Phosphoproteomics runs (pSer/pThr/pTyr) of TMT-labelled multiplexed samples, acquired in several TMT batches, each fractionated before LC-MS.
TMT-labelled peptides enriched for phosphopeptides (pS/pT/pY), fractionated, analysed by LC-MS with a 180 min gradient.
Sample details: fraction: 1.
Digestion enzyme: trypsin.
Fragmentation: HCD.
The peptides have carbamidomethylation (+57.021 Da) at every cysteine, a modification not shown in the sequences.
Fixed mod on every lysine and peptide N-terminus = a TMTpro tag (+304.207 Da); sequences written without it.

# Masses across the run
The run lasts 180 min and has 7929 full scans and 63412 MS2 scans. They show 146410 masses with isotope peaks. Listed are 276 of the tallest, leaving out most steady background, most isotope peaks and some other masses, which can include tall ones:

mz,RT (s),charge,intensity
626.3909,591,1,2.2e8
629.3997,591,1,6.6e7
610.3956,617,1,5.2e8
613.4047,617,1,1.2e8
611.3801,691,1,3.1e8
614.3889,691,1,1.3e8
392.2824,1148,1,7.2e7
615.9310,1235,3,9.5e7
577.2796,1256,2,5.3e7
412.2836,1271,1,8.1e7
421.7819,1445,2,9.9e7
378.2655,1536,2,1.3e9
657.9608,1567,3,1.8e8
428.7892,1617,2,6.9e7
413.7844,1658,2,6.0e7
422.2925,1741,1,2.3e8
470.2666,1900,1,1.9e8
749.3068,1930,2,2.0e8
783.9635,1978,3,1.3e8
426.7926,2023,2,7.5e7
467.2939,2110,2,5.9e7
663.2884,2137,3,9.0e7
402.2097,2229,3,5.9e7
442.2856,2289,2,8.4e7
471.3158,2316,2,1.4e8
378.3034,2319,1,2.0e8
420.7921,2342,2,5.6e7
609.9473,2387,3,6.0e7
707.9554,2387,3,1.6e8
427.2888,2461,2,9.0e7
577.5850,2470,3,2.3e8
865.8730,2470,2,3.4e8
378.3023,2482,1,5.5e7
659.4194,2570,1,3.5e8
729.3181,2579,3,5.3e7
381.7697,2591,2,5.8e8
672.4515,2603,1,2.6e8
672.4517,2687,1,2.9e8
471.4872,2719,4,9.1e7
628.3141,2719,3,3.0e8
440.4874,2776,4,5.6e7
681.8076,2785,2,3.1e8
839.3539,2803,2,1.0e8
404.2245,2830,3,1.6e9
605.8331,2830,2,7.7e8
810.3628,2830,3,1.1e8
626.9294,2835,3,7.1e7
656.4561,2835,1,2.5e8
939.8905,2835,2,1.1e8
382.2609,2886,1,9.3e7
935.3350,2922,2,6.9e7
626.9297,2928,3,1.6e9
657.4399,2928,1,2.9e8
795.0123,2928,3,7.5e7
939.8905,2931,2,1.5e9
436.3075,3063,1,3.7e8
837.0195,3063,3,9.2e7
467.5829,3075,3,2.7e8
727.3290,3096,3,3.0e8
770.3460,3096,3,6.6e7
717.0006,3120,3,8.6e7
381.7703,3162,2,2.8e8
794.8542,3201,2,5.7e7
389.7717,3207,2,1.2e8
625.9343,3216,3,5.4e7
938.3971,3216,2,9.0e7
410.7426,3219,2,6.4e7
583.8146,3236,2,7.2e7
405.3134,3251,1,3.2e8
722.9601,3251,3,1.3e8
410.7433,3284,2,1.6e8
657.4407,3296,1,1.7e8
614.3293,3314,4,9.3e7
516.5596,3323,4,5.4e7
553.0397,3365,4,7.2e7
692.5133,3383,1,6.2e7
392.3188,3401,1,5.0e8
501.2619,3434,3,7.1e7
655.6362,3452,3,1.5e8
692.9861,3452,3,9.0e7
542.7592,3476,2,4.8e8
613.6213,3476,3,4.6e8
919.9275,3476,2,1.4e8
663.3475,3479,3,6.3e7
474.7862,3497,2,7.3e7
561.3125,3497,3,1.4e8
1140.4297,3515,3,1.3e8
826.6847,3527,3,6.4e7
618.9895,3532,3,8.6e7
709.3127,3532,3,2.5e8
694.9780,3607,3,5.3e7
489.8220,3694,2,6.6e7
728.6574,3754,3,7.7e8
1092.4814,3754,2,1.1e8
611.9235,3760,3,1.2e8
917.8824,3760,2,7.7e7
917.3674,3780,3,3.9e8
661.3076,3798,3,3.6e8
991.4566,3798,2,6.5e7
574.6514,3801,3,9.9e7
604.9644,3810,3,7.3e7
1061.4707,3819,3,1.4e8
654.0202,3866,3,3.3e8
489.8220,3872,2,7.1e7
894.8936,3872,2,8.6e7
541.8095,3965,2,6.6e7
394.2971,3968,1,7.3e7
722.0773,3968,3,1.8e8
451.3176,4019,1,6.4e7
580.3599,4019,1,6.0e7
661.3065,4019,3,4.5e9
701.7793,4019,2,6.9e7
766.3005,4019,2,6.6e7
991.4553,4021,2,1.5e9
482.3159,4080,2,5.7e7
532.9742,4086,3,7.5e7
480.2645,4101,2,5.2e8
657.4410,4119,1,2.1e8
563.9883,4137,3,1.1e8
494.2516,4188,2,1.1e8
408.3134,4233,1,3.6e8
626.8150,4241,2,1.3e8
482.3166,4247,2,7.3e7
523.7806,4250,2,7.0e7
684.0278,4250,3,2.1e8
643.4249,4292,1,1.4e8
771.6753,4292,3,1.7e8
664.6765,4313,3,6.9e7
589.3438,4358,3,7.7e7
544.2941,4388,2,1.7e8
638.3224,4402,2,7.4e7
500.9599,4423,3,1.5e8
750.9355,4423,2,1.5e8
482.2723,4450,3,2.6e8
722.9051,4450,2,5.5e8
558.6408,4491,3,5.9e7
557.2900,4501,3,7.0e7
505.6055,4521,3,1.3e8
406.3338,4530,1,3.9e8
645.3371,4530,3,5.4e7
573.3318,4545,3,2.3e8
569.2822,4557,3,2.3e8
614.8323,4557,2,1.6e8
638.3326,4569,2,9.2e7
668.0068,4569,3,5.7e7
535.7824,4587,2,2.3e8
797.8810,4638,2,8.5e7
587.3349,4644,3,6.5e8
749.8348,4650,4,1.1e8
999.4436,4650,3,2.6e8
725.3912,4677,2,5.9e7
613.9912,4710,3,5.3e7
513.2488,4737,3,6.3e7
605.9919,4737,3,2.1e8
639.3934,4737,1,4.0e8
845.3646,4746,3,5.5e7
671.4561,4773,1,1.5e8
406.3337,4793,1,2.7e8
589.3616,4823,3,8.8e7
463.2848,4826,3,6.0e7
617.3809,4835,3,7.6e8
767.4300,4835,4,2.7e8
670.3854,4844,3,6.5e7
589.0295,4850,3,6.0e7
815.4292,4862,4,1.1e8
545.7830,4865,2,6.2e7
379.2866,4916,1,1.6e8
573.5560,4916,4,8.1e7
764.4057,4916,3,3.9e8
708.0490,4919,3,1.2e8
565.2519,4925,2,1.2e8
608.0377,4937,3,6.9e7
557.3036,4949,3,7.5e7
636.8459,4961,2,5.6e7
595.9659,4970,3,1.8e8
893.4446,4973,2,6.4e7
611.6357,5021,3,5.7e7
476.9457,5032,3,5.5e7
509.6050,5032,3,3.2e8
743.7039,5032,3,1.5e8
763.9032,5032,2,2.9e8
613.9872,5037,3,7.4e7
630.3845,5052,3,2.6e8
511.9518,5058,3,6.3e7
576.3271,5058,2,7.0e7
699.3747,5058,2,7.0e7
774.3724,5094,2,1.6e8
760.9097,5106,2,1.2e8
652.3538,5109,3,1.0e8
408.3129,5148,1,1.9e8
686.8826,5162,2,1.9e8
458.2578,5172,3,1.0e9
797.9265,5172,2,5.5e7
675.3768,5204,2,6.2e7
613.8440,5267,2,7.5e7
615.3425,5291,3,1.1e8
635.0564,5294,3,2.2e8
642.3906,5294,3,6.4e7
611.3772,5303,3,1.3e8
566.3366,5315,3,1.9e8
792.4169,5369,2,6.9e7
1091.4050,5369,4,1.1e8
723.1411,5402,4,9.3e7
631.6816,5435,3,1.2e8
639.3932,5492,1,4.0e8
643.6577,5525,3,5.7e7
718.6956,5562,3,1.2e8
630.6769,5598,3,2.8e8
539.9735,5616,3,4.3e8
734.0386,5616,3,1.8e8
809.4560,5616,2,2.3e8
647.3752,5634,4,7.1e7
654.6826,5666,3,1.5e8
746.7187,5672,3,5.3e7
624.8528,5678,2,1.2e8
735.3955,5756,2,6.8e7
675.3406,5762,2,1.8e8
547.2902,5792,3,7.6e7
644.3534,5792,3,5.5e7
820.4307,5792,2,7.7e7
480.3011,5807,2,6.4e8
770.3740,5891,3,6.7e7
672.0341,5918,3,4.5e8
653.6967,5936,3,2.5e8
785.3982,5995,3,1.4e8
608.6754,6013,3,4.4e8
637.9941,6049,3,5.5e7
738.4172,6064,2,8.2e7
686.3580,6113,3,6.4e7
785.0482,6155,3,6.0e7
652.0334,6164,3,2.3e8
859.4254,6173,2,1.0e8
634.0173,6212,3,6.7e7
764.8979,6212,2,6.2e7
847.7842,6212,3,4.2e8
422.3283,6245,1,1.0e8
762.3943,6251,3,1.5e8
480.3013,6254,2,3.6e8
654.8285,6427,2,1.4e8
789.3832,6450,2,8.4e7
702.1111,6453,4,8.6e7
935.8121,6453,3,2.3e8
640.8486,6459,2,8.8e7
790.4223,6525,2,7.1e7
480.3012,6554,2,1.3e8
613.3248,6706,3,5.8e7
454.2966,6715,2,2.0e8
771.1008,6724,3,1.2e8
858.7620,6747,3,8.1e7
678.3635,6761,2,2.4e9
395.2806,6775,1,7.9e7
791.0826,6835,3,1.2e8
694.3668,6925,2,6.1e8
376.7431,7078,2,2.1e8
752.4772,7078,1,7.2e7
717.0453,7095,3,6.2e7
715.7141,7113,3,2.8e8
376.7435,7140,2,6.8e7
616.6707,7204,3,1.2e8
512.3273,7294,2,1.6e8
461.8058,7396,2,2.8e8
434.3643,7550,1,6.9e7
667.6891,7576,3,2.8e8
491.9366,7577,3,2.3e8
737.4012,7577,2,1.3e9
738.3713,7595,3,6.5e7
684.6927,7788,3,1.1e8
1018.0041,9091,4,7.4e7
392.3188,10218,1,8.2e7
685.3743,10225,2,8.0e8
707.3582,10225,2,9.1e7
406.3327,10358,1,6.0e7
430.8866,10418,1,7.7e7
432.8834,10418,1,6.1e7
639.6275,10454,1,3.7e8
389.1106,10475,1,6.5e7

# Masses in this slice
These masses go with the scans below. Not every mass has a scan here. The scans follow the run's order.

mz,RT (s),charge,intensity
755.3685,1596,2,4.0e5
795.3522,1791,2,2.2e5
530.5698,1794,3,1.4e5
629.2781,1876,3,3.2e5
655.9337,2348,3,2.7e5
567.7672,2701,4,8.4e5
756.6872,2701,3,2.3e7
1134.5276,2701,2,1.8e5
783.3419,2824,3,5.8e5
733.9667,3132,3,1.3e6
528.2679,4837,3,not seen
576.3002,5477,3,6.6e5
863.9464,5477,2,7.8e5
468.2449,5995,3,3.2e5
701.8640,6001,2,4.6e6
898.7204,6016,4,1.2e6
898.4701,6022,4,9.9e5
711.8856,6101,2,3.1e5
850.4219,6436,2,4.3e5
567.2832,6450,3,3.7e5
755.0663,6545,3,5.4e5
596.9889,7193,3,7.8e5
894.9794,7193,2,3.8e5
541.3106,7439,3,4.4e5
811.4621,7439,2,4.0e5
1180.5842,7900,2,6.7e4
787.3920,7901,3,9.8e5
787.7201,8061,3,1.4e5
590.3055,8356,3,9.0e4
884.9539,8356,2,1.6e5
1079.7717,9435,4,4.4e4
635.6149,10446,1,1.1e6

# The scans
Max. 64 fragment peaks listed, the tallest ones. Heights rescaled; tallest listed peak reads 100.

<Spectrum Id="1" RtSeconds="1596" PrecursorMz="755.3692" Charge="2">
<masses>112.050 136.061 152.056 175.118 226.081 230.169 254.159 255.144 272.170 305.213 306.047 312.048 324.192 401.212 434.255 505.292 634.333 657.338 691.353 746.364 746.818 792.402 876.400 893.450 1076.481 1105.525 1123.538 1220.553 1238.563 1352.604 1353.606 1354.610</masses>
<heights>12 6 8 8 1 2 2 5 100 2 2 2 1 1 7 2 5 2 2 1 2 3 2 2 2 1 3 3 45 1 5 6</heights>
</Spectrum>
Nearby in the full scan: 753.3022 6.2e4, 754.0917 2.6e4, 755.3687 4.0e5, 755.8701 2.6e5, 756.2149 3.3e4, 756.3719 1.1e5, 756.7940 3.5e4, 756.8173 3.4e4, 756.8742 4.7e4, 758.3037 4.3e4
Proposed sequence: EAEGTTTEDPR (0.99)
Marked peaks: 272.17 y2 | 1238.56 b9 | 175.12 y1 | 434.26 b1 | 634.33 b3 | 255.14 y2-NH3 | 1123.54 b8 | 1220.55 b9-H2O | 792.40 b5 | 1076.48 y10 | 691.35 b4 | 254.16 y2-H2O | 893.45 b6 | 505.29 b2 | 876.40 y8 | 305.21 cleaved tag | 1105.53 b8-H2O | 746.36 precursor-H2O++

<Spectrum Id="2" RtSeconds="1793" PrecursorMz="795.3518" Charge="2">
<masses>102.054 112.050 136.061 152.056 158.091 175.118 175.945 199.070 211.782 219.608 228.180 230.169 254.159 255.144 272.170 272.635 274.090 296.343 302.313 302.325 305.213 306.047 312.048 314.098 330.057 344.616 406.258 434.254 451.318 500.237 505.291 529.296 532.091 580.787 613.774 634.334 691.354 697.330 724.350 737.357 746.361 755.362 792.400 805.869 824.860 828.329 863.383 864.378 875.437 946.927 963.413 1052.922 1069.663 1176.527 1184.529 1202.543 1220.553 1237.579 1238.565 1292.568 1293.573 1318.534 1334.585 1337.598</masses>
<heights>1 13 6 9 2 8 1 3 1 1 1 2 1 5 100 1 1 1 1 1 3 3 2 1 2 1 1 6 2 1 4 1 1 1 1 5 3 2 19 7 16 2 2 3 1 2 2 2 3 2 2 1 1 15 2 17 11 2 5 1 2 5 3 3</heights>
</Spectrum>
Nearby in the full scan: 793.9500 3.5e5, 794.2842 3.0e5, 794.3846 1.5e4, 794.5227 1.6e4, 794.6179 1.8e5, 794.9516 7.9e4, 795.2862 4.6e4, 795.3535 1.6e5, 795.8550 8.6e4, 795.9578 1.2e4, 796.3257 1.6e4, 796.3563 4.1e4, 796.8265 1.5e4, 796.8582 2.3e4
Relative to scan 1, this peptide measures about 79.97 Da heavier. The peaks in common include scan 1's b1, b2, b3, b4, b5, y1 and y2. Shifted by that mass: scan 1's b9 to 1318.53.
Proposed sequence: EAEGTT[+79.9663]TEDPR (0.70); else EAEGTTT[+79.9663]EDPR (0.25)
Marked peaks (first sequence): 272.17 y2 | 746.36 precursor-H3PO4++ | 1220.55 b9-H3PO4 | 175.12 y1 | 434.25 b1 | 634.33 b3 | 255.14 y2-NH3 | 1318.53 b9 | 505.29 b2 | 875.44 b6-H3PO4 | 691.35 b4 | 305.21 cleaved tag | 792.40 b5 | 158.09 y1-NH3 | 254.16 y2-H2O | 406.26 a1 | 102.05 immonium E

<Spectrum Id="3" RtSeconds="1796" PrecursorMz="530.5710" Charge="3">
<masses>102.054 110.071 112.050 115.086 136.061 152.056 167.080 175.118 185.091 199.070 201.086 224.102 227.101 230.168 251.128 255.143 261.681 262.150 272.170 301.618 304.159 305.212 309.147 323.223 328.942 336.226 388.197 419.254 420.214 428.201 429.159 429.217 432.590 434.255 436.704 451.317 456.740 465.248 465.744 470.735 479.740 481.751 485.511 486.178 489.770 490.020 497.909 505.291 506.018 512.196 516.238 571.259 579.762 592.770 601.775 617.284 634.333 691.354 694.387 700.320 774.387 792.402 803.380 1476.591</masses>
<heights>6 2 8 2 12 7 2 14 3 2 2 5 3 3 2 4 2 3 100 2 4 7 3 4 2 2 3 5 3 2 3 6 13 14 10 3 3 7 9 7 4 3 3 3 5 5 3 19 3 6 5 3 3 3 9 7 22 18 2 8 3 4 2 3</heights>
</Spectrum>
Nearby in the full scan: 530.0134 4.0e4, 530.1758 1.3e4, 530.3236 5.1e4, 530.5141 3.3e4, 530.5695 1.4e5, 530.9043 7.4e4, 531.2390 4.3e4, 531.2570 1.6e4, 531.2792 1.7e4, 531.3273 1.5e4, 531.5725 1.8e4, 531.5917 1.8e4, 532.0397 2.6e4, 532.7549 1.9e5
Compared with scan 1, the neutral mass is about 79.97 Da heavier. Recurring here: scan 1's b1, b2, b3, b4, b5, y1 and y2.
Proposed sequence: EAEGTT[+79.9663]TEDPR (0.95)
Marked peaks: 272.17 y2 | 634.33 b3 | 505.29 b2 | 691.35 b4 | 175.12 y1 | 434.26 b1 | 700.32 y6-H3PO4 | 305.21 cleaved tag | 617.28 y5 | 102.05 immonium E | 516.24 y4 | 255.14 y2-NH3 | 792.40 b5 | 309.15 y5++ | 774.39 b5-H2O | 497.91 precursor-H3PO4+++ | 201.09 internal AE

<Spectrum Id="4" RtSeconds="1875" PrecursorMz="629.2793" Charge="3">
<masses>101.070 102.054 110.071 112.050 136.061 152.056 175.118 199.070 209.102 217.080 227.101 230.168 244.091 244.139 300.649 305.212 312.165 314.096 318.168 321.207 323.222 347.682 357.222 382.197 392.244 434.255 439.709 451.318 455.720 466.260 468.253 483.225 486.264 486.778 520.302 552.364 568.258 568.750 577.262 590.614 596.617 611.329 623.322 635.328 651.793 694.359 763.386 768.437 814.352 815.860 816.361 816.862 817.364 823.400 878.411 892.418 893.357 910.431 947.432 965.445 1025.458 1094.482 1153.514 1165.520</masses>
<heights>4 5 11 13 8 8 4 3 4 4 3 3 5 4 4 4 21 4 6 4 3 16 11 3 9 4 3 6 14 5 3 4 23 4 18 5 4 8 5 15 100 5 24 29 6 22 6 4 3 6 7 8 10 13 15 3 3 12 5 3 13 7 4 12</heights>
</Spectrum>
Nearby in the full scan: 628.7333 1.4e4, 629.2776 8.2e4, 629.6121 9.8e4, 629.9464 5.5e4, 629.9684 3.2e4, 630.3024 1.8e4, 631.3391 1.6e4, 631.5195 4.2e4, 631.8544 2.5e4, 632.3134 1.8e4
Proposed sequence: SQDQDSEAHELS[+79.9663]R (0.99)
Marked peaks: 596.62 precursor-H3PO4+++ | 635.33 b3 | 623.32 y5-H3PO4 | 486.26 y4-H3PO4 | 694.36 y6-H3PO4 | 312.17 y5-H3PO4++ | 520.30 b2 | 347.68 y6-H3PO4++ | 878.41 b5 | 455.72 y8-H3PO4++ | 823.40 y7-H3PO4 | 1025.46 y9-H3PO4 | 910.43 y8-H3PO4 | 1165.52 b8 | 110.07 immonium H | 357.22 y3-H3PO4 | 392.24 b1 | 1094.48 b7 | 763.39 b4 | 651.79 b9++ | 577.26 y10-H3PO4++ | 102.05 immonium E | 244.09 internal QD | 947.43 b6-H2O | 305.21 cleaved tag | 101.07 immonium Q | 1153.51 y10-H3PO4 | 217.08 internal SE | 175.12 y1 | 244.14 y2-H3PO4 | 209.10 internal AH | 199.07 internal SE-H2O | 965.45 b6

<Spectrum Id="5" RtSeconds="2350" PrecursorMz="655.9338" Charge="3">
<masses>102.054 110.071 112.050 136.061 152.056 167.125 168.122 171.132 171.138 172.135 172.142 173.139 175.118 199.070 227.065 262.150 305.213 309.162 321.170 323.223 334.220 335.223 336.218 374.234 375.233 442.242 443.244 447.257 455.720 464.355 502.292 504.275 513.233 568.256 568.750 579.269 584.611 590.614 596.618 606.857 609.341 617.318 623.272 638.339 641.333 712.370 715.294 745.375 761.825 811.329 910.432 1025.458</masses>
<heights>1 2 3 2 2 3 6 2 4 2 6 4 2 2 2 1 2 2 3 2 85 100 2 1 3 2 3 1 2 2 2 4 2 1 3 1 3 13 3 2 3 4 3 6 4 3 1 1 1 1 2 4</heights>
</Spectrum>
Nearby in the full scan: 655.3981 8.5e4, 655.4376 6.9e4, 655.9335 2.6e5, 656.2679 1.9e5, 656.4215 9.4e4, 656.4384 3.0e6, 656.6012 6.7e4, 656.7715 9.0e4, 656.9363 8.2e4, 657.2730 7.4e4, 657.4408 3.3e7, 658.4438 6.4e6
Proposed sequence: S[+79.9663]QDQDS[+79.9663]EAHELSR (0.90)
Marked peaks: 504.28 y4 | 617.32 b3-H3PO4 | 641.33 y5 | 1025.46 y9-H3PO4 | 321.17 y5++ | 712.37 y6 | 375.23 y3 | 623.27 precursor-H3PO4+++ | 175.12 y1 | 910.43 y8-H3PO4 | 455.72 y8-H3PO4++ | 502.29 b2-H3PO4 | 513.23 y9-H3PO4++ | 305.21 cleaved tag | 110.07 immonium H | 262.15 y2 | 715.29 b3 | 102.05 immonium E | 745.38 b4-H3PO4

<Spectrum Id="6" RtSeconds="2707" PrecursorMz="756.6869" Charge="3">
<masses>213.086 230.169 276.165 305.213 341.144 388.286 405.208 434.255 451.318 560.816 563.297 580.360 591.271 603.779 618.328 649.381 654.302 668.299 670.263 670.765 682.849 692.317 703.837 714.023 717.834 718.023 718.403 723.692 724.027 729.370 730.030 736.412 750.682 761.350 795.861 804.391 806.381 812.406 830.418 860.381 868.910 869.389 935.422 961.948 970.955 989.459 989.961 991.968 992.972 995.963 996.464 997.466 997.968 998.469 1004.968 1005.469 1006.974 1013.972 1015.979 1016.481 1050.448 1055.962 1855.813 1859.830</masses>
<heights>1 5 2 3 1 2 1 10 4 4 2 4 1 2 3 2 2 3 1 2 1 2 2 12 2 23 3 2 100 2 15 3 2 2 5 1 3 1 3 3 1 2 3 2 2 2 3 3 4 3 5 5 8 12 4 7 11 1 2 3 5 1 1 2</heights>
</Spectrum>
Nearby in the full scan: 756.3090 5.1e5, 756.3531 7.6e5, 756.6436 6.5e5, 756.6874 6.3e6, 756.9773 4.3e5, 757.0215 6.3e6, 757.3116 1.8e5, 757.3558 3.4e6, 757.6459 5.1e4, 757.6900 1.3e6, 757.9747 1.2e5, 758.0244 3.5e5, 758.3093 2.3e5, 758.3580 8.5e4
Proposed sequence: EENEEDREVSS[+79.9663]EK (0.90); else EENEEDREVS[+79.9663]SEK (0.05)
Marked peaks (first sequence): 724.03 precursor-H3PO4+++ | 434.26 b1 | 1050.45 b6 | 795.86 b11-H3PO4++ | 560.82 y7-H3PO4++ | 580.36 y2 | 451.32 y1 | 935.42 b5 | 618.33 y8-H3PO4++ | 860.38 b12-H3PO4++ | 736.41 y4-H3PO4 | 668.30 b8++ | 806.38 b4 | 305.21 cleaved tag | 717.83 b9++ | 603.78 b7++ | 563.30 b2 | 750.68 precursor-H2O+++ | 649.38 y3-H3PO4 | 761.35 b10++ | 682.85 y9-H3PO4++ | 868.91 y12-H3PO4++ | 804.39 y11-H3PO4++

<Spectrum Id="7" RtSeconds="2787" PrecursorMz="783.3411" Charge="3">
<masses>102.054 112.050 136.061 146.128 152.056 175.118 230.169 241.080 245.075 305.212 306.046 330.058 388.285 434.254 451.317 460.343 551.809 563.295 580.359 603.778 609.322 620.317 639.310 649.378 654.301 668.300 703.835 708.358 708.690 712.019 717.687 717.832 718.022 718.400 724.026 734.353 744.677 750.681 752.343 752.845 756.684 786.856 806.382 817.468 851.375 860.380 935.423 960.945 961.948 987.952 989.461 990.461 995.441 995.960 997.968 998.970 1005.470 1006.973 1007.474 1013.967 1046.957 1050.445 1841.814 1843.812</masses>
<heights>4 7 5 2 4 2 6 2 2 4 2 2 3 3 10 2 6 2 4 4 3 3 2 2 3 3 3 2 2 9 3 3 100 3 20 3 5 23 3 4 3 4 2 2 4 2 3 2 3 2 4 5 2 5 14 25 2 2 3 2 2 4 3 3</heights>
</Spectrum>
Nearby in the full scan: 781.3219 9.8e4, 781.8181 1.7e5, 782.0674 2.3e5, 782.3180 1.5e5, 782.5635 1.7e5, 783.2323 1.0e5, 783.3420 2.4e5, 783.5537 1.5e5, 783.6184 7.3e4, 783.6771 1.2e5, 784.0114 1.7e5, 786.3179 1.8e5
Against scan 6, this peptide measures about 79.96 Da heavier. The peaks in common include scan 6's b4, b5, b6, b7++, b8++, b9++, y1 and y2.
Proposed sequence: EENEEDREVS[+79.9663]S[+79.9663]EK (0.99)
Marked peaks: 750.68 precursor-H3PO4+++ | 451.32 y1 | 1050.45 b6 | 305.21 cleaved tag | 580.36 y2 | 603.78 b7++ | 752.85 b10-H3PO4++ iso1 | 102.05 immonium E | 434.25 b1 | 717.83 b9++ | 935.42 b5 | 752.34 b10-H3PO4++ | 668.30 b8++ | 563.30 b2 | 806.38 b4 | 649.38 y3-H3PO4

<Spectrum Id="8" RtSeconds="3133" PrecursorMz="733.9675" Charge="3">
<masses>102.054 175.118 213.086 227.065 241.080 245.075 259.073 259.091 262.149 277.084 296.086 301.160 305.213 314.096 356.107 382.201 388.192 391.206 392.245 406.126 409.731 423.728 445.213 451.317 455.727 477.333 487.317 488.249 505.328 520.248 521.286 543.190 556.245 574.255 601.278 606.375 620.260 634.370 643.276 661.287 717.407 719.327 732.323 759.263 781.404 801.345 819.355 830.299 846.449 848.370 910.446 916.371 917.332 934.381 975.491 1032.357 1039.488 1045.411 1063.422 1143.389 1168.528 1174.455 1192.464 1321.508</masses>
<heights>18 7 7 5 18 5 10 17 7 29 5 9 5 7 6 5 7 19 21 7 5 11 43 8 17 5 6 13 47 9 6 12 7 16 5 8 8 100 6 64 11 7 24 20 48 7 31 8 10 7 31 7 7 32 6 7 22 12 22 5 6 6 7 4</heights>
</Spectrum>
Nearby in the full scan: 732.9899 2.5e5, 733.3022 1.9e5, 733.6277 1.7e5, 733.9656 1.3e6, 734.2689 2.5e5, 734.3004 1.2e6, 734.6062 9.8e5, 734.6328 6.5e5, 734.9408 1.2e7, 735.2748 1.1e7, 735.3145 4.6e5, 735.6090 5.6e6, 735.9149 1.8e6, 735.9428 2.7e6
Proposed sequence: SLEM[+15.9949]EEEDSASEGSGS[+79.9663]R (0.50); else SLEM[+15.9949]EEEDSASEGS[+79.9663]GSR (0.35)
Marked peaks (first sequence): 634.37 b3 | 661.29 y7-H3PO4 | 781.40 b4 | 505.33 b2 | 445.21 y5-H3PO4 | 934.38 y10-H3PO4 | 910.45 b5 | 819.36 y9-H3PO4 | 277.08 internal EM[+15.9949] | 732.32 y8-H3PO4 | 1039.49 b6 | 1063.42 y11-H3PO4 | 392.25 b1 | 759.26 y7 | 102.05 immonium E | 241.08 internal EE-H2O | 259.09 internal EE | 574.26 y6-H3PO4 | 543.19 y5 | 717.41 b4-CH4SO | 259.07 internal EM[+15.9949]-H2O | 846.45 b5-CH4SO | 301.16 y3-H3PO4 | 830.30 y8 | 606.38 a3 | 388.19 y4-H3PO4 | 406.13 internal EM[+15.9949]E | 175.12 y1 | 1192.46 y12-H3PO4 | 1032.36 y10 | 917.33 y9 | 1168.53 b7 | 487.32 b2-H2O | 975.49 b6-CH4SO | 477.33 a2 | 305.21 cleaved tag | 245.08 internal ED | 1143.39 y11-H2O | 227.07 internal ED-H2O | 1321.51 y13-H3PO4

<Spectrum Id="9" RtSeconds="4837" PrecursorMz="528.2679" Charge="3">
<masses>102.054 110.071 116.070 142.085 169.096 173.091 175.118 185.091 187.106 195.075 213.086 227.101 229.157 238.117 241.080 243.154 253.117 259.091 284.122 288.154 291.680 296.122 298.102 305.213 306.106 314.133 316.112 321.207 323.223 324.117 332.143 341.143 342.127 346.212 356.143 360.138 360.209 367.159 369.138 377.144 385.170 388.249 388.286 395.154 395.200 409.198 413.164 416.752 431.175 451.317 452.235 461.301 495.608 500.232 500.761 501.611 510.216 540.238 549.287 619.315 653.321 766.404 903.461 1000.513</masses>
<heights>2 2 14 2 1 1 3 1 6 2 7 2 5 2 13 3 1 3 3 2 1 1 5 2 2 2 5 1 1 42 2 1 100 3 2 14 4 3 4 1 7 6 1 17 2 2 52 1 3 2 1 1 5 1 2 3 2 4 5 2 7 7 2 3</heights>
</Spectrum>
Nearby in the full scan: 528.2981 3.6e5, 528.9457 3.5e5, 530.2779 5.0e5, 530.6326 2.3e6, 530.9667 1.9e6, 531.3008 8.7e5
Proposed sequence: T[+79.9663]PPHLLYSDR (0.90)
Marked peaks: 766.40 y6 | 653.32 y5 | 549.29 y9++ | 495.61 precursor-H3PO4+++ | 360.21 b4-H3PO4++ | 540.24 y4 | 175.12 y1 | 1000.51 y8 | 903.46 y7 | 110.07 immonium H | 305.21 cleaved tag | 409.20 b4++ | 500.76 y8++ | 452.24 y7++ | 416.75 b5-H3PO4++

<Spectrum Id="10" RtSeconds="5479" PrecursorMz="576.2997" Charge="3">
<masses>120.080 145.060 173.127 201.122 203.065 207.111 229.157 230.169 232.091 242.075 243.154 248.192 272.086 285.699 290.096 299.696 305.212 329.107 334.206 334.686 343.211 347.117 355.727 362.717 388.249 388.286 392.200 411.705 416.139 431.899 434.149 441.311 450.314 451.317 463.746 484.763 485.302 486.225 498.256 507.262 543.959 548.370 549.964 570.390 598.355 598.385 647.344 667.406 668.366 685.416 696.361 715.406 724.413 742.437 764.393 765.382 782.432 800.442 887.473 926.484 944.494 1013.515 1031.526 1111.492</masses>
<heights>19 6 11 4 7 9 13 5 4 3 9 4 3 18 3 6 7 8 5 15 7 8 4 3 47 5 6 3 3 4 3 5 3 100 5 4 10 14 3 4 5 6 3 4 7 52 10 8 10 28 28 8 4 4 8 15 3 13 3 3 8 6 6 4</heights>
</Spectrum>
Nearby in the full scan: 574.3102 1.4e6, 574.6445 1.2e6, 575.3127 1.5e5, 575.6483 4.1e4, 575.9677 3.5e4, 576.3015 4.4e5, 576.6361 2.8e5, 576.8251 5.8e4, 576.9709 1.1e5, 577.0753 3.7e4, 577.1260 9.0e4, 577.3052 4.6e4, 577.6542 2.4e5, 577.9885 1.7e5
Proposed sequence: T[+79.9663]PLSGSDSFK (0.99)
Marked peaks: 451.32 y1 | 598.39 y2 | 685.42 y3 | 696.36 b3 | 120.08 immonium F | 765.38 b4-H2O | 486.23 b1 | 800.44 y4 | 173.13 internal LS-CO | 668.37 a3 | 485.30 b2-H3PO4 | 347.12 internal SGSD | 944.49 y6 | 667.41 y3-H2O | 305.21 cleaved tag | 203.07 internal SD | 343.21 y3++ | 145.06 internal SG | 299.70 y2++ | 1031.53 y7 | 1013.52 y7-H2O | 334.21 y3-H2O++ | 463.75 y6-H2O++ | 507.26 y7-H2O++ | 742.44 b5-H3PO4 | 201.12 internal LS | 232.09 internal SGS | 1111.49 b8-H2O | 272.09 internal SDS-H2O | 926.48 y6-H2O | 782.43 y4-H2O | 887.47 y5 | 290.10 internal SDS

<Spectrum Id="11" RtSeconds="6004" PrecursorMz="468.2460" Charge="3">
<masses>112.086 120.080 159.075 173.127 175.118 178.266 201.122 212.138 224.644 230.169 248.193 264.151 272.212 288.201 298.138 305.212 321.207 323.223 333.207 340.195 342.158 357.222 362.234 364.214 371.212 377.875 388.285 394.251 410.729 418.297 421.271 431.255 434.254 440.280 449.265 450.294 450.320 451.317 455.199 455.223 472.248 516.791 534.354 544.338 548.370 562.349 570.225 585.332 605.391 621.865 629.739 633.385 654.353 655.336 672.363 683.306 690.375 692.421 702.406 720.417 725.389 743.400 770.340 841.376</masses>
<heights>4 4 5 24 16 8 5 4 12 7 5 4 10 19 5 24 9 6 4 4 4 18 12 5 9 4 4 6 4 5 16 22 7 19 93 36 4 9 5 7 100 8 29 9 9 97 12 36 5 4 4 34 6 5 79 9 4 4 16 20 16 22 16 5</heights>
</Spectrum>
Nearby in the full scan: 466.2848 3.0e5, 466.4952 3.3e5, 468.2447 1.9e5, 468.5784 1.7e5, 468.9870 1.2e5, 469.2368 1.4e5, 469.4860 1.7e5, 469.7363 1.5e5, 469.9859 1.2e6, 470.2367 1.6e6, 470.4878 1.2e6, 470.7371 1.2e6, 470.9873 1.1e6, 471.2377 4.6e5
Proposed sequence: GSLASLDS[+79.9663]LR (0.99)
Marked peaks: 472.25 y4-H3PO4 | 562.35 b3 | 449.27 b2 | 672.36 y6-H3PO4 | 585.33 y5-H3PO4 | 633.39 b4 | 534.35 a3 | 173.13 internal SL-CO | 305.21 cleaved tag | 743.40 y7-H3PO4 | 431.26 b2-H2O | 720.42 b5 | 288.20 y2 | 357.22 y3-H3PO4 | 702.41 b5-H2O | 421.27 a2 | 175.12 y1 | 770.34 y6 | 362.23 b1 | 570.23 y4 | 544.34 b3-H2O | 683.31 y5 | 159.08 internal AS | 605.39 a4 | 201.12 internal SL | 841.38 y7 | 455.20 y3 | 112.09 immonium R-NH3 | 692.42 a5 | 342.16 y5++

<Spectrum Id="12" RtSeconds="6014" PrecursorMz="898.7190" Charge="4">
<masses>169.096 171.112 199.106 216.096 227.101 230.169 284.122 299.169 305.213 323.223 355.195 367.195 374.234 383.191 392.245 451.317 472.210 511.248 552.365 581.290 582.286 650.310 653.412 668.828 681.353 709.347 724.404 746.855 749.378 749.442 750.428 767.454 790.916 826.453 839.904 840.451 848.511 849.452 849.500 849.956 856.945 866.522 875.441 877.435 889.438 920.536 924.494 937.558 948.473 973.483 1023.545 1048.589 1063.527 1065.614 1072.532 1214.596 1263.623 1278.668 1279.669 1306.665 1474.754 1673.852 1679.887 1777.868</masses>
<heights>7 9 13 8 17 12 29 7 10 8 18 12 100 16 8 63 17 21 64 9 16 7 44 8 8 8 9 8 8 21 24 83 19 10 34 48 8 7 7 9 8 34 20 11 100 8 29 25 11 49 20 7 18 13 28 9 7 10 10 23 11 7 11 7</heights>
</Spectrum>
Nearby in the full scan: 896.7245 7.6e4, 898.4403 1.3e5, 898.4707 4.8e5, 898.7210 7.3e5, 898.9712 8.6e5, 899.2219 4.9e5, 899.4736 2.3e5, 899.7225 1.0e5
Proposed sequence: S[+79.9663]PPVSVNRN[+0.9840]SSPAVPAPTPEGVQAVNTTK with an M+1 precursor (0.45); else S[+79.9663]PPVSVN[+0.9840]RNSSPAVPAPTPEGVQAVNTTK with an M+1 precursor (0.40)
Marked peaks (first sequence): 889.44 b14++ | 767.45 y4 | 552.37 y2 | 451.32 y1 | 973.48 b16++ | 840.45 b14-H3PO4++ | 653.41 y3 | 839.90 b13++ | 866.52 y5 | 924.49 b16-H3PO4++ | 284.12 internal PEG | 1072.53 b18++ | 937.56 y6 | 750.43 y4-NH3 | 511.25 internal PEGVQ | 749.44 y4-H2O | 1023.55 b18-H3PO4++ | 790.92 b13-H3PO4++ | 355.20 internal SPAV | 1063.53 b18-H2O++ | 227.10 internal PE | 472.21 b1 | 383.19 internal PEGV | 582.29 internal PEGVQA | 199.11 internal PT | 1065.61 y7 | 367.20 internal PAPT | 1679.89 b14-H3PO4 | 305.21 cleaved tag | 1278.67 b23-H3PO4++ | 581.29 internal PTPEGV | 171.11 internal AV | 724.40 y11++ | 216.10 internal NT | 668.83 b9++ | 746.86 b11-H2O++ | 848.51 y5-H2O | 920.54 y6-NH3 | 1777.87 b14 | 299.17 internal VQA | 169.10 internal PA | 1048.59 y7-NH3 | 1263.62 b22++ | 849.50 y5-NH3

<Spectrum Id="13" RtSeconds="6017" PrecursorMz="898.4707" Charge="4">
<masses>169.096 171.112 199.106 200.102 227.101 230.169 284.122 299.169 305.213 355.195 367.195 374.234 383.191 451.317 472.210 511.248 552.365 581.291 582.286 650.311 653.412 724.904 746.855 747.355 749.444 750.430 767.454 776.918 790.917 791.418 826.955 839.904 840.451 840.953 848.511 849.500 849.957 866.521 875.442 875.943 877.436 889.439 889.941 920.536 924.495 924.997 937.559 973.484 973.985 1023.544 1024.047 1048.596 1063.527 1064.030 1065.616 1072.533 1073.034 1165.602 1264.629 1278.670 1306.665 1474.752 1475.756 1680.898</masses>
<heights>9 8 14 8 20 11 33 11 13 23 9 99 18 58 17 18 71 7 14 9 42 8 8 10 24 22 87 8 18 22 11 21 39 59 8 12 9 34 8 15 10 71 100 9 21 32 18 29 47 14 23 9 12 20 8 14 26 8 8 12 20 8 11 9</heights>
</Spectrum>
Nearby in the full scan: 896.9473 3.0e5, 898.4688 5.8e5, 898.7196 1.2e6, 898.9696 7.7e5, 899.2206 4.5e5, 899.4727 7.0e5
Proposed sequence: S[+79.9663]PPVSVNRN[+0.9840]SSPAVPAPTPEGVQAVNTTK (0.45); else S[+79.9663]PPVSVN[+0.9840]RNSSPAVPAPTPEGVQAVNTTK (0.45)
Marked peaks (first sequence): 889.94 b14++ iso1 | 767.45 y4 | 552.37 y2 | 889.44 b14++ | 840.95 b14-H3PO4++ iso1 | 451.32 y1 | 973.99 b16++ iso1 | 653.41 y3 | 840.45 b14-H3PO4++ | 866.52 y5 | 284.12 internal PEG | 925.00 b16-H3PO4++ iso1 | 973.48 b16++ | 1073.03 b18++ iso1 | 749.44 y4-H2O | 1024.05 b18-H3PO4++ iso1 | 355.20 internal SPAV | 791.42 b13-H3PO4++ iso1 | 750.43 y4-NH3 | 839.90 b13++ | 924.50 b16-H3PO4++ | 1064.03 b18-H2O++ iso1 | 227.10 internal PE | 937.56 y6 | 511.25 internal PEGVQ | 790.92 b13-H3PO4++ | 383.19 internal PEGV | 472.21 b1 | 1023.54 b18-H3PO4++ | 199.11 internal PT | 582.29 internal PEGVQA | 1072.53 b18++ | 305.21 cleaved tag | 1278.67 b23-H3PO4++ | 1063.53 b18-H2O++ | 849.50 y5-NH3 | 299.17 internal VQA | 747.36 b11-H2O++ iso1 | 1048.60 y7-NH3 | 367.20 internal PAPT | 169.10 internal PA | 920.54 y6-NH3 | 200.10 internal QA | 1065.62 y7 | 848.51 y5-H2O | 746.86 b11-H2O++ | 171.11 internal AV | 581.29 internal PTPEGV

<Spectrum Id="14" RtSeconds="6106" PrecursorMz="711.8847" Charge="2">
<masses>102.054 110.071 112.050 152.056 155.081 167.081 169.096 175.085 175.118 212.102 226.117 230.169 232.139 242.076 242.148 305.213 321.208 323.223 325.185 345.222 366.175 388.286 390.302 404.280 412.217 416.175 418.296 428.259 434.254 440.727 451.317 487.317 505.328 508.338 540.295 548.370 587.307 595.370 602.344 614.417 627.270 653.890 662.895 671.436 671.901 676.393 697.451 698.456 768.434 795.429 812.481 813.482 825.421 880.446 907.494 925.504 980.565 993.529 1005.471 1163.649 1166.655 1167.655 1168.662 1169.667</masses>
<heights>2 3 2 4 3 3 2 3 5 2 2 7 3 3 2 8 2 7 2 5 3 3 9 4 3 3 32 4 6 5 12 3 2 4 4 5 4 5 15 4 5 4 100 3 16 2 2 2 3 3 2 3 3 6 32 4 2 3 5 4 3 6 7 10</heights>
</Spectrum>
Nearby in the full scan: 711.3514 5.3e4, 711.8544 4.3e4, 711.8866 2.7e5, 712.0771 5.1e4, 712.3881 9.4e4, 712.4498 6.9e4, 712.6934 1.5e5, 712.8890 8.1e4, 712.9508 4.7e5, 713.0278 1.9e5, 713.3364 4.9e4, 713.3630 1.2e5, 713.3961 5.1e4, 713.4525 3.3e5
Proposed sequence: IPVGPET[+79.9663]LGR (0.99)
Marked peaks: 662.90 precursor-H3PO4++ | 907.49 y9-H3PO4 | 418.30 b1 | 390.30 a1 | 305.21 cleaved tag | 345.22 y3 | 175.12 y1 | 1005.47 y9 | 428.26 y4-H3PO4 | 614.42 b3 | 232.14 y2 | 671.44 b4 | 155.08 internal GP | 980.57 b7-H3PO4 | 102.05 immonium E

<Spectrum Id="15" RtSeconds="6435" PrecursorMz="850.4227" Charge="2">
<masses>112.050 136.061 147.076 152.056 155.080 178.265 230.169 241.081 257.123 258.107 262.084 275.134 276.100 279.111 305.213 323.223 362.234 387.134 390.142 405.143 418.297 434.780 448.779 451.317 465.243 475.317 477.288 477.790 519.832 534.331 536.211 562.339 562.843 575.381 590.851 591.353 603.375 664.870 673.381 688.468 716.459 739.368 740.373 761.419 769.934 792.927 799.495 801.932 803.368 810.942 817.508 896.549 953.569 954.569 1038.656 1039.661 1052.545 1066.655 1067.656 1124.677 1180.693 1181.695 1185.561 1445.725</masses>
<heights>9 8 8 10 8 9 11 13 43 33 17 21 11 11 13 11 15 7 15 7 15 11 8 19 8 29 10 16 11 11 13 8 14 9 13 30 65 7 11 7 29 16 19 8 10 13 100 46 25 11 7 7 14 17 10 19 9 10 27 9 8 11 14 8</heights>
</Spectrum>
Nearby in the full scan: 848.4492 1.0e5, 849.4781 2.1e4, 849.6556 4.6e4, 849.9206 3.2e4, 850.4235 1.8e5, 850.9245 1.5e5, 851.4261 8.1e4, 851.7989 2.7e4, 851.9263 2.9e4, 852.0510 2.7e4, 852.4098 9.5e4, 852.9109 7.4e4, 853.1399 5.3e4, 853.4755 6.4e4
Proposed sequence: GLQLT[+79.9663]PGIGGM[+15.9949]QQ (0.99)
Marked peaks: 799.50 b5-H3PO4 | 603.38 b3 | 257.12 y2-H2O | 258.11 y2-NH3 | 716.46 b4 | 475.32 b2 | 803.37 y8 | 275.13 y2 | 262.08 internal GGM[+15.9949] | 739.37 y8-CH4SO | 362.23 b1 | 390.14 internal GGM[+15.9949]Q | 953.57 b7-H3PO4 | 536.21 y5 | 305.21 cleaved tag | 1181.70 b10-H3PO4 iso1 | 1066.66 b8-H3PO4 | 575.38 a3 | 1180.69 b10-H3PO4 | 147.08 y1 | 405.14 y3-NH3 | 688.47 a4 | 896.55 b6-H3PO4

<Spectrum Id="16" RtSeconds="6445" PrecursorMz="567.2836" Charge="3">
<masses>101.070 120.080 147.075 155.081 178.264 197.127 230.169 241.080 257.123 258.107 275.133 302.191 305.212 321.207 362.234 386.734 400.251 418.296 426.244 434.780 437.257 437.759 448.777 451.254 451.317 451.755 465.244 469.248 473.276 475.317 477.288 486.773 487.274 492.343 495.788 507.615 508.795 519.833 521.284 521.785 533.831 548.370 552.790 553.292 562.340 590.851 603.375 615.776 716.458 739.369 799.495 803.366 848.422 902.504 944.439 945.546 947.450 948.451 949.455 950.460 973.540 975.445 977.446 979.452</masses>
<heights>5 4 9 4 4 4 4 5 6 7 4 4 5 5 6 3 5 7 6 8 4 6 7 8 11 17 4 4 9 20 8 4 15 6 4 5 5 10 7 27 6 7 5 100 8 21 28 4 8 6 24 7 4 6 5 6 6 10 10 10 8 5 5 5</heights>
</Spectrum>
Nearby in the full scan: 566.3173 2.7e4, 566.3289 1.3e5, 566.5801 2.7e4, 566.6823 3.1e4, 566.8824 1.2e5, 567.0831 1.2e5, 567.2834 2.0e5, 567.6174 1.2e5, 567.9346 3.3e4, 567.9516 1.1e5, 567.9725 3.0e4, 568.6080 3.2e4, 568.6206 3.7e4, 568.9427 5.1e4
Same neutral mass as scan 15, at another charge and at about the same time. The peaks in common include that scan's b1, b2, b3, b4, y1, y2 and y8.
Proposed sequence: GLQLT[+79.9663]PGIGGM[+15.9949]QQ (0.99)
Marked peaks: 603.38 b3 | 799.50 b5-H3PO4 | 475.32 b2 | 147.08 y1 | 716.46 b4 | 803.37 y8 | 258.11 y2-NH3 | 739.37 y8-CH4SO | 257.12 y2-H2O | 362.23 b1 | 101.07 immonium Q | 305.21 cleaved tag | 275.13 y2

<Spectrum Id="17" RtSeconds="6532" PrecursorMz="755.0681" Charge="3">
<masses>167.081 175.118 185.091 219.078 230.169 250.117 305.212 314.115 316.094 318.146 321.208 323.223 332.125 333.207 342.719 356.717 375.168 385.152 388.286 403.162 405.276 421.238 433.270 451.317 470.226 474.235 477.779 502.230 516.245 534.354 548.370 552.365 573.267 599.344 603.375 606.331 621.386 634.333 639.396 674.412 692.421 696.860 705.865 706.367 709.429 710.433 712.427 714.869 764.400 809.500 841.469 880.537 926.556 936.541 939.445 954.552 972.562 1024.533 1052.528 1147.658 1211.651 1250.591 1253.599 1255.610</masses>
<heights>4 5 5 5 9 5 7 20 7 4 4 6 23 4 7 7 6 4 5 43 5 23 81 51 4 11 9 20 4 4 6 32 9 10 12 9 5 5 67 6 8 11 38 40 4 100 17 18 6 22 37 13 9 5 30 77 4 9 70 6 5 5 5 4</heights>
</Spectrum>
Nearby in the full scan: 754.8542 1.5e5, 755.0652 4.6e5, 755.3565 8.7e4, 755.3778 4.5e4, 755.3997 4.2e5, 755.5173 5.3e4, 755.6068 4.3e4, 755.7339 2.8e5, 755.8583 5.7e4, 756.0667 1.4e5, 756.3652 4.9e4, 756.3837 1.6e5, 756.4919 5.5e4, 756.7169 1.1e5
Proposed sequence: QPS[+79.9663]IELPSM[+15.9949]AVASTK (0.98)
Marked peaks: 710.43 y4 | 433.27 b1 | 954.55 b6-H3PO4 | 1052.53 b6 | 639.40 y3 | 451.32 y1 | 403.16 internal PSM[+15.9949]A | 841.47 b5-H3PO4 | 552.37 y2 | 939.45 b5 | 332.13 internal PSM[+15.9949] | 809.50 y5 | 314.12 internal PSM[+15.9949]-H2O | 502.23 internal PSM[+15.9949]AV | 712.43 b4-H3PO4 | 880.54 y6 | 599.34 b3-H3PO4 | 573.27 internal PSM[+15.9949]AVA | 1024.53 a6 | 606.33 y9++ | 692.42 y4-H2O | 305.21 cleaved tag | 1147.66 y9-CH4SO | 185.09 internal PS | 1211.65 y9 | 219.08 internal M[+15.9949]A | 621.39 y3-H2O | 405.28 a1 | 318.15 internal M[+15.9949]AV | 167.08 internal PS-H2O | 534.35 y2-H2O

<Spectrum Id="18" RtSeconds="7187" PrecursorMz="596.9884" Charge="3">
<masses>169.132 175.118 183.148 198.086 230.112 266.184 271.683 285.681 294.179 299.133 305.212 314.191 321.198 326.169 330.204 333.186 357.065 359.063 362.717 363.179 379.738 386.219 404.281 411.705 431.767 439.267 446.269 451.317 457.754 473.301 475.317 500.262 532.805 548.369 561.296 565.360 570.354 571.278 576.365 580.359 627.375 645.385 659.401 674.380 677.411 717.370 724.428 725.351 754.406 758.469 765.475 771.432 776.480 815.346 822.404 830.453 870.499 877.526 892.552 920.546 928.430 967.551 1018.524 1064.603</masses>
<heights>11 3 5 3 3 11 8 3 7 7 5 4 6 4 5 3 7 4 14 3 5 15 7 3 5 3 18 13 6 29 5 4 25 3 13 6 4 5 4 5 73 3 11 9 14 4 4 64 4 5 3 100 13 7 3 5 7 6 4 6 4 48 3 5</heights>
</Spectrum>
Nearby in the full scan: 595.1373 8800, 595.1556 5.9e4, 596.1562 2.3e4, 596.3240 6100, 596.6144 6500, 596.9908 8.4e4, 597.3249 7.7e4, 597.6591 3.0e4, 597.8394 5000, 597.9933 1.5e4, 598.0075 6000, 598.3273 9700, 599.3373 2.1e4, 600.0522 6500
Proposed sequence: VS[+79.9663]PGPPVPLDIASR (0.99)
Marked peaks: 771.43 y7 | 627.38 b4-H3PO4 | 725.35 b4 | 967.55 y9 | 473.30 b2-H3PO4 | 532.81 y10++ | 446.27 y4 | 386.22 y7++ | 561.30 y5 | 674.38 y6 | 870.50 y8 | 404.28 b1 | 294.18 internal PPV | 920.55 b7-H3PO4 | 1064.60 y10 | 571.28 b2 | 305.21 cleaved tag | 570.35 b3-H3PO4 | 326.17 internal PLD | 724.43 b5-H3PO4 | 754.41 y7-NH3 | 175.12 y1 | 1018.52 b7 | 333.19 y3 | 822.40 b5

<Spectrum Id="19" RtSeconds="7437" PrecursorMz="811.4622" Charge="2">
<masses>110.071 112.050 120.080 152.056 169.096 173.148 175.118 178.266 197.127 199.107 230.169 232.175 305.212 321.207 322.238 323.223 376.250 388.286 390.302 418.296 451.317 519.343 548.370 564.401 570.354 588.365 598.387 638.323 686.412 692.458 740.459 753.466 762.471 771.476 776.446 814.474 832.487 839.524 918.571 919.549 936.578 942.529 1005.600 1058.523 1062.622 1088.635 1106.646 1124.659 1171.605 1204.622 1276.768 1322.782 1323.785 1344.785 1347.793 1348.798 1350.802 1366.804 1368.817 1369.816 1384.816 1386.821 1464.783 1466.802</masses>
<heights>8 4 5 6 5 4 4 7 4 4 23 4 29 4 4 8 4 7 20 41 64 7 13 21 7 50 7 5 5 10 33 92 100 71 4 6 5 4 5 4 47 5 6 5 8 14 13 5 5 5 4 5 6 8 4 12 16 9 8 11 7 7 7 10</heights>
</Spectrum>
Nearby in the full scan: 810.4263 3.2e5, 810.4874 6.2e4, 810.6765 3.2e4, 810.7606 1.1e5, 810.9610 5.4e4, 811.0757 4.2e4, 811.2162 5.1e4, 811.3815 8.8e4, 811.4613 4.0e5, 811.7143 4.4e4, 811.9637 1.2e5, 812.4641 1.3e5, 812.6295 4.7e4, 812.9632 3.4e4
Proposed sequence: ITS[+79.9663]PFQLK (0.99)
Marked peaks: 762.47 precursor-H3PO4++ | 451.32 y1 | 588.37 b3-H3PO4 | 936.58 y5 | 418.30 b1 | 305.21 cleaved tag | 564.40 y2 | 390.30 a1 | 1106.65 y7-H3PO4 | 692.46 y3 | 519.34 b2 | 1005.60 y6-H3PO4 | 120.08 immonium F | 1058.52 b6 | 1171.61 b7 | 1204.62 y7 | 832.49 b5-H3PO4 | 919.55 y5-NH3 | 839.52 y4

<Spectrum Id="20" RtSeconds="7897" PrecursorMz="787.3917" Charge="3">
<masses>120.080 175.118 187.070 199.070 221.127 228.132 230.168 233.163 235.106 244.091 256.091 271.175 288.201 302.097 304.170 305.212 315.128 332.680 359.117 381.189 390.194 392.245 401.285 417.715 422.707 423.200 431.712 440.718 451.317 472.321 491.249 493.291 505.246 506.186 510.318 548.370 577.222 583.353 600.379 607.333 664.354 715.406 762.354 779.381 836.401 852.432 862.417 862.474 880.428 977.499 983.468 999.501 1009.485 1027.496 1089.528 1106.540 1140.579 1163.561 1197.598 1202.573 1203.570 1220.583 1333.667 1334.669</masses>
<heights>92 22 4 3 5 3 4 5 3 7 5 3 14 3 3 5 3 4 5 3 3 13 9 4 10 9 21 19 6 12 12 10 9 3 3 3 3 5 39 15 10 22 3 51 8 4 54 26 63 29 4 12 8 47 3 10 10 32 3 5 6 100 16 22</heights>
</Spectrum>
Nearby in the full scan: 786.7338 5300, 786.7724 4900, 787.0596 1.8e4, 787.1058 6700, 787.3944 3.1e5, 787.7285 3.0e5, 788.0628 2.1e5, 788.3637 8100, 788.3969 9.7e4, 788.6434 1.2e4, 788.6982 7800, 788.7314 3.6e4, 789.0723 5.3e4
Proposed sequence: STNGDTFLGGEDFDQALLR (0.99)
Marked peaks: 1220.58 y11 | 120.08 immonium F | 880.43 b6 | 862.42 b6-H2O | 779.38 b5 | 1027.50 b7 | 600.38 y5 | 1163.56 y10 | 977.50 y8 | 862.47 y7 | 715.41 y6 | 175.12 y1 | 1334.67 y12 iso1 | 1333.67 y12 | 607.33 b3 | 288.20 y2 | 392.25 b1 | 999.50 a7 | 472.32 y4 | 493.29 b2 | 1106.54 y9 | 664.35 b4 | 1140.58 b8 | 401.29 y3 | 1009.49 b7-H2O | 244.09 internal DQ | 1203.57 y11-H2O iso1 | 583.35 y5-NH3 | 305.21 cleaved tag | 359.12 internal GGED | 1202.57 y11-H2O | 852.43 a6 | 187.07 internal GE | 762.35 b5-NH3 | 506.19 internal DFDQ | 228.13 internal LGG | 302.10 internal GED | 315.13 internal DQA | 1197.60 b9 | 271.18 y2-NH3

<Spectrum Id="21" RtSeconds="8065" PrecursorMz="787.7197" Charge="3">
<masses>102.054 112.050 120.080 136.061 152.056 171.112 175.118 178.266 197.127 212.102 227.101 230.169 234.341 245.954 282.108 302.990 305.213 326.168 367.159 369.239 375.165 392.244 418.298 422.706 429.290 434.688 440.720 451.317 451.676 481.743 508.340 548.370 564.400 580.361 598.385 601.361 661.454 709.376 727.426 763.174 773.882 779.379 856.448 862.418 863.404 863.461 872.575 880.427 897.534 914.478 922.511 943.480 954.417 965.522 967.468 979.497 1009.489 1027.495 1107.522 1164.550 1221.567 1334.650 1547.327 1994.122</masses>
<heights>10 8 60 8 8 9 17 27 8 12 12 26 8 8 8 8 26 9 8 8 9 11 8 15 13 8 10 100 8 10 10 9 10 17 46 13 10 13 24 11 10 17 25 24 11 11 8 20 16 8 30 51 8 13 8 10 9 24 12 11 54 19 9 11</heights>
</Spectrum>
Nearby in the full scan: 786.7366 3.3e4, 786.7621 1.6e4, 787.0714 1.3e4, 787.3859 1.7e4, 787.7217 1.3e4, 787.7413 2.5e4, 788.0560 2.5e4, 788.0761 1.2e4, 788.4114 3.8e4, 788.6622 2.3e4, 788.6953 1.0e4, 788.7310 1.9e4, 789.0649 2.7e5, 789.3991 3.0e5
Relative to scan 20, this peptide measures about 0.98 Da heavier. Shared peaks include scan 20's b1, b5, b6, b7 and y1. Moved by the same mass: scan 20's y5 to 601.36, y7 to 863.46, y9 to 1107.52, y10 to 1164.55, y11 to 1221.57.
Proposed sequence: STNGDTFLGGEDFDQ[+0.9840]ALLR (0.95)
Marked peaks: 120.08 immonium F | 1221.57 y11 | 305.21 cleaved tag | 1027.50 b7 | 862.42 b6-H2O | 880.43 b6 | 1334.65 y12 | 175.12 y1 | 779.38 b5 | 601.36 y5 | 1107.52 y9 | 1164.55 y10 | 863.40 b6-NH3 | 392.24 b1 | 863.46 y7 | 102.05 immonium E | 1009.49 b7-H2O

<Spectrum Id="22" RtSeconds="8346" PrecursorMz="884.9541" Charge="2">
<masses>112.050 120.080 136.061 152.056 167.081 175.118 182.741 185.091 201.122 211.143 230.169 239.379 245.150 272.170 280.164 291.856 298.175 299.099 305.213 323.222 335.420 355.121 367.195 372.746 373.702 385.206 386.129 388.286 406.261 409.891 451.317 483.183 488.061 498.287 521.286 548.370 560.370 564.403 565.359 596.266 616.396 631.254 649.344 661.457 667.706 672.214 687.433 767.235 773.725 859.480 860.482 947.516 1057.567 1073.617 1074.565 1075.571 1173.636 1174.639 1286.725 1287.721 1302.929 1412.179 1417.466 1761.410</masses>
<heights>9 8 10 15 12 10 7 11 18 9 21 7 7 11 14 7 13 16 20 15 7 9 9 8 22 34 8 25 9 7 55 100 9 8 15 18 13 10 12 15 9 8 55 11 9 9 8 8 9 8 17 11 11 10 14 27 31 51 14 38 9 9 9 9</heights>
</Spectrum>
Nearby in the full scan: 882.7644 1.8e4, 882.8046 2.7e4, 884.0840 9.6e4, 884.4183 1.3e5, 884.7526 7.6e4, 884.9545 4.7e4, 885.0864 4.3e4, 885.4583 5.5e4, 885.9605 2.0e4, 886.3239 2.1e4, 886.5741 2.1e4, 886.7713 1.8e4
Proposed sequence: SEQPLSQVLPSLS[+79.9663] (0.90); else SEQPLSQVLPS[+79.9663]LS (0.10)
Marked peaks (first sequence): 483.18 y4 | 649.34 b3 | 385.21 y4-H3PO4 | 1173.64 b8 | 305.21 cleaved tag | 201.12 y2-H3PO4 | 299.10 y2 | 596.27 y5 | 521.29 b2 | 280.16 internal PLS-H2O | 1286.73 b9 | 1074.57 b7 | 298.18 internal PLS | 498.29 y5-H3PO4 | 386.13 y3 | 859.48 b5

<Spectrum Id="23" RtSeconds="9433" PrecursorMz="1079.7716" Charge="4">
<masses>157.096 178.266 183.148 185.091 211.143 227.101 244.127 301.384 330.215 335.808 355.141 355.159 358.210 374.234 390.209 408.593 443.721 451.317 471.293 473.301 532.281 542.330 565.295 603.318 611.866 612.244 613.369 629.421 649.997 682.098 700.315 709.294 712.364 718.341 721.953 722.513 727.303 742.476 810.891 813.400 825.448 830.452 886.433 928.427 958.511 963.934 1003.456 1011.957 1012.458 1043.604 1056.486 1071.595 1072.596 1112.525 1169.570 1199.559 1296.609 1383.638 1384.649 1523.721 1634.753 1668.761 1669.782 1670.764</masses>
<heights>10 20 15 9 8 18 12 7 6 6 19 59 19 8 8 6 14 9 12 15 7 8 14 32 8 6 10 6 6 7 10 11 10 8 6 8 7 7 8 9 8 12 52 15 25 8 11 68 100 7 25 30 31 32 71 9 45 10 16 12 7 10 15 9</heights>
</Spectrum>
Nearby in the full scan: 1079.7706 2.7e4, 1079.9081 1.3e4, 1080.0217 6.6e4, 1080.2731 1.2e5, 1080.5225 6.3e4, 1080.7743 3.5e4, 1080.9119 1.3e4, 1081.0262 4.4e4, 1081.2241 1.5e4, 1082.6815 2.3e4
Proposed sequence: S[+79.9663]VELDQLPEQPLFLAAASPPCPSTSPSPEPADAAAGASR (0.85)
Marked peaks: 1012.46 y21++ iso1 | 1169.57 b7 | 1011.96 y21++ | 355.16 internal PEQ | 886.43 y10 | 1296.61 y14 | 603.32 y7 | 1112.53 y12 | 1072.60 b7-H3PO4 iso1 | 1071.60 b7-H3PO4 | 958.51 b6-H3PO4 | 1056.49 b6 | 358.21 internal PLF | 355.14 internal PPC | 227.10 internal PE | 1384.65 y15 iso1 | 928.43 b5 | 183.15 internal LP-CO | 473.30 b2-H3PO4 | 443.72 y10++ | 565.30 internal PEQPL | 471.29 internal PLFL | 830.45 b5-H3PO4 | 1523.72 b10 | 1668.76 y18 | 712.36 internal PEQPLF | 613.37 internal PLFLAA | 157.10 internal SP-CO | 700.32 b3 | 1383.64 y15 | 813.40 b4 | 1199.56 y13 | 185.09 internal SP | 718.34 y8 | 211.14 internal LP | 542.33 internal PLFLA | 390.21 y4 | 532.28 y6

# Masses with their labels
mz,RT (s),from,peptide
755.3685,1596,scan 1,EAEGTTTEDPR
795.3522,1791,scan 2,EAEGTT[+79.9663]TEDPR (site uncertain)
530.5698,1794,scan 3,EAEGTT[+79.9663]TEDPR
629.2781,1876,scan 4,SQDQDSEAHELS[+79.9663]R
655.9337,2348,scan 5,S[+79.9663]QDQDS[+79.9663]EAHELSR
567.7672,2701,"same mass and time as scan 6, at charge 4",EENEEDREVSS[+79.9663]EK (site uncertain)
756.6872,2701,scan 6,EENEEDREVSS[+79.9663]EK (site uncertain)
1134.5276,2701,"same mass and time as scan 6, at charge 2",EENEEDREVSS[+79.9663]EK (site uncertain)
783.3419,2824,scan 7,EENEEDREVS[+79.9663]S[+79.9663]EK
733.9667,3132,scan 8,SLEM[+15.9949]EEEDSASEGSGS[+79.9663]R (site uncertain)
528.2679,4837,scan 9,T[+79.9663]PPHLLYSDR
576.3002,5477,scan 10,T[+79.9663]PLSGSDSFK
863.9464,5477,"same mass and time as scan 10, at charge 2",T[+79.9663]PLSGSDSFK
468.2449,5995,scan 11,GSLASLDS[+79.9663]LR
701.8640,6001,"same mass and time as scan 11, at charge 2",GSLASLDS[+79.9663]LR
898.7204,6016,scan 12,S[+79.9663]PPVSVNRN[+0.9840]SSPAVPAPTPEGVQAVNTTK with an M+1 precursor (uncertain)
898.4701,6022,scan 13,S[+79.9663]PPVSVNRN[+0.9840]SSPAVPAPTPEGVQAVNTTK (uncertain)
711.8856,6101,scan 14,IPVGPET[+79.9663]LGR
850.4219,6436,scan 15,GLQLT[+79.9663]PGIGGM[+15.9949]QQ
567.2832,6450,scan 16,GLQLT[+79.9663]PGIGGM[+15.9949]QQ
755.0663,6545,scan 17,QPS[+79.9663]IELPSM[+15.9949]AVASTK
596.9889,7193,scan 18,VS[+79.9663]PGPPVPLDIASR
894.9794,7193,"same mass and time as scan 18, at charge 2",VS[+79.9663]PGPPVPLDIASR
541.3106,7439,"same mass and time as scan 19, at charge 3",ITS[+79.9663]PFQLK
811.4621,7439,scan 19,ITS[+79.9663]PFQLK
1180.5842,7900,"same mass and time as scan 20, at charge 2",STNGDTFLGGEDFDQALLR
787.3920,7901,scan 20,STNGDTFLGGEDFDQALLR
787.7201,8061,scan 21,STNGDTFLGGEDFDQ[+0.9840]ALLR
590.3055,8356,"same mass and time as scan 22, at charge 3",SEQPLSQVLPSLS[+79.9663] (site uncertain)
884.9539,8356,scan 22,SEQPLSQVLPSLS[+79.9663] (site uncertain)
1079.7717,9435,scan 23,S[+79.9663]VELDQLPEQPLFLAAASPPCPSTSPSPEPADAAAGASR
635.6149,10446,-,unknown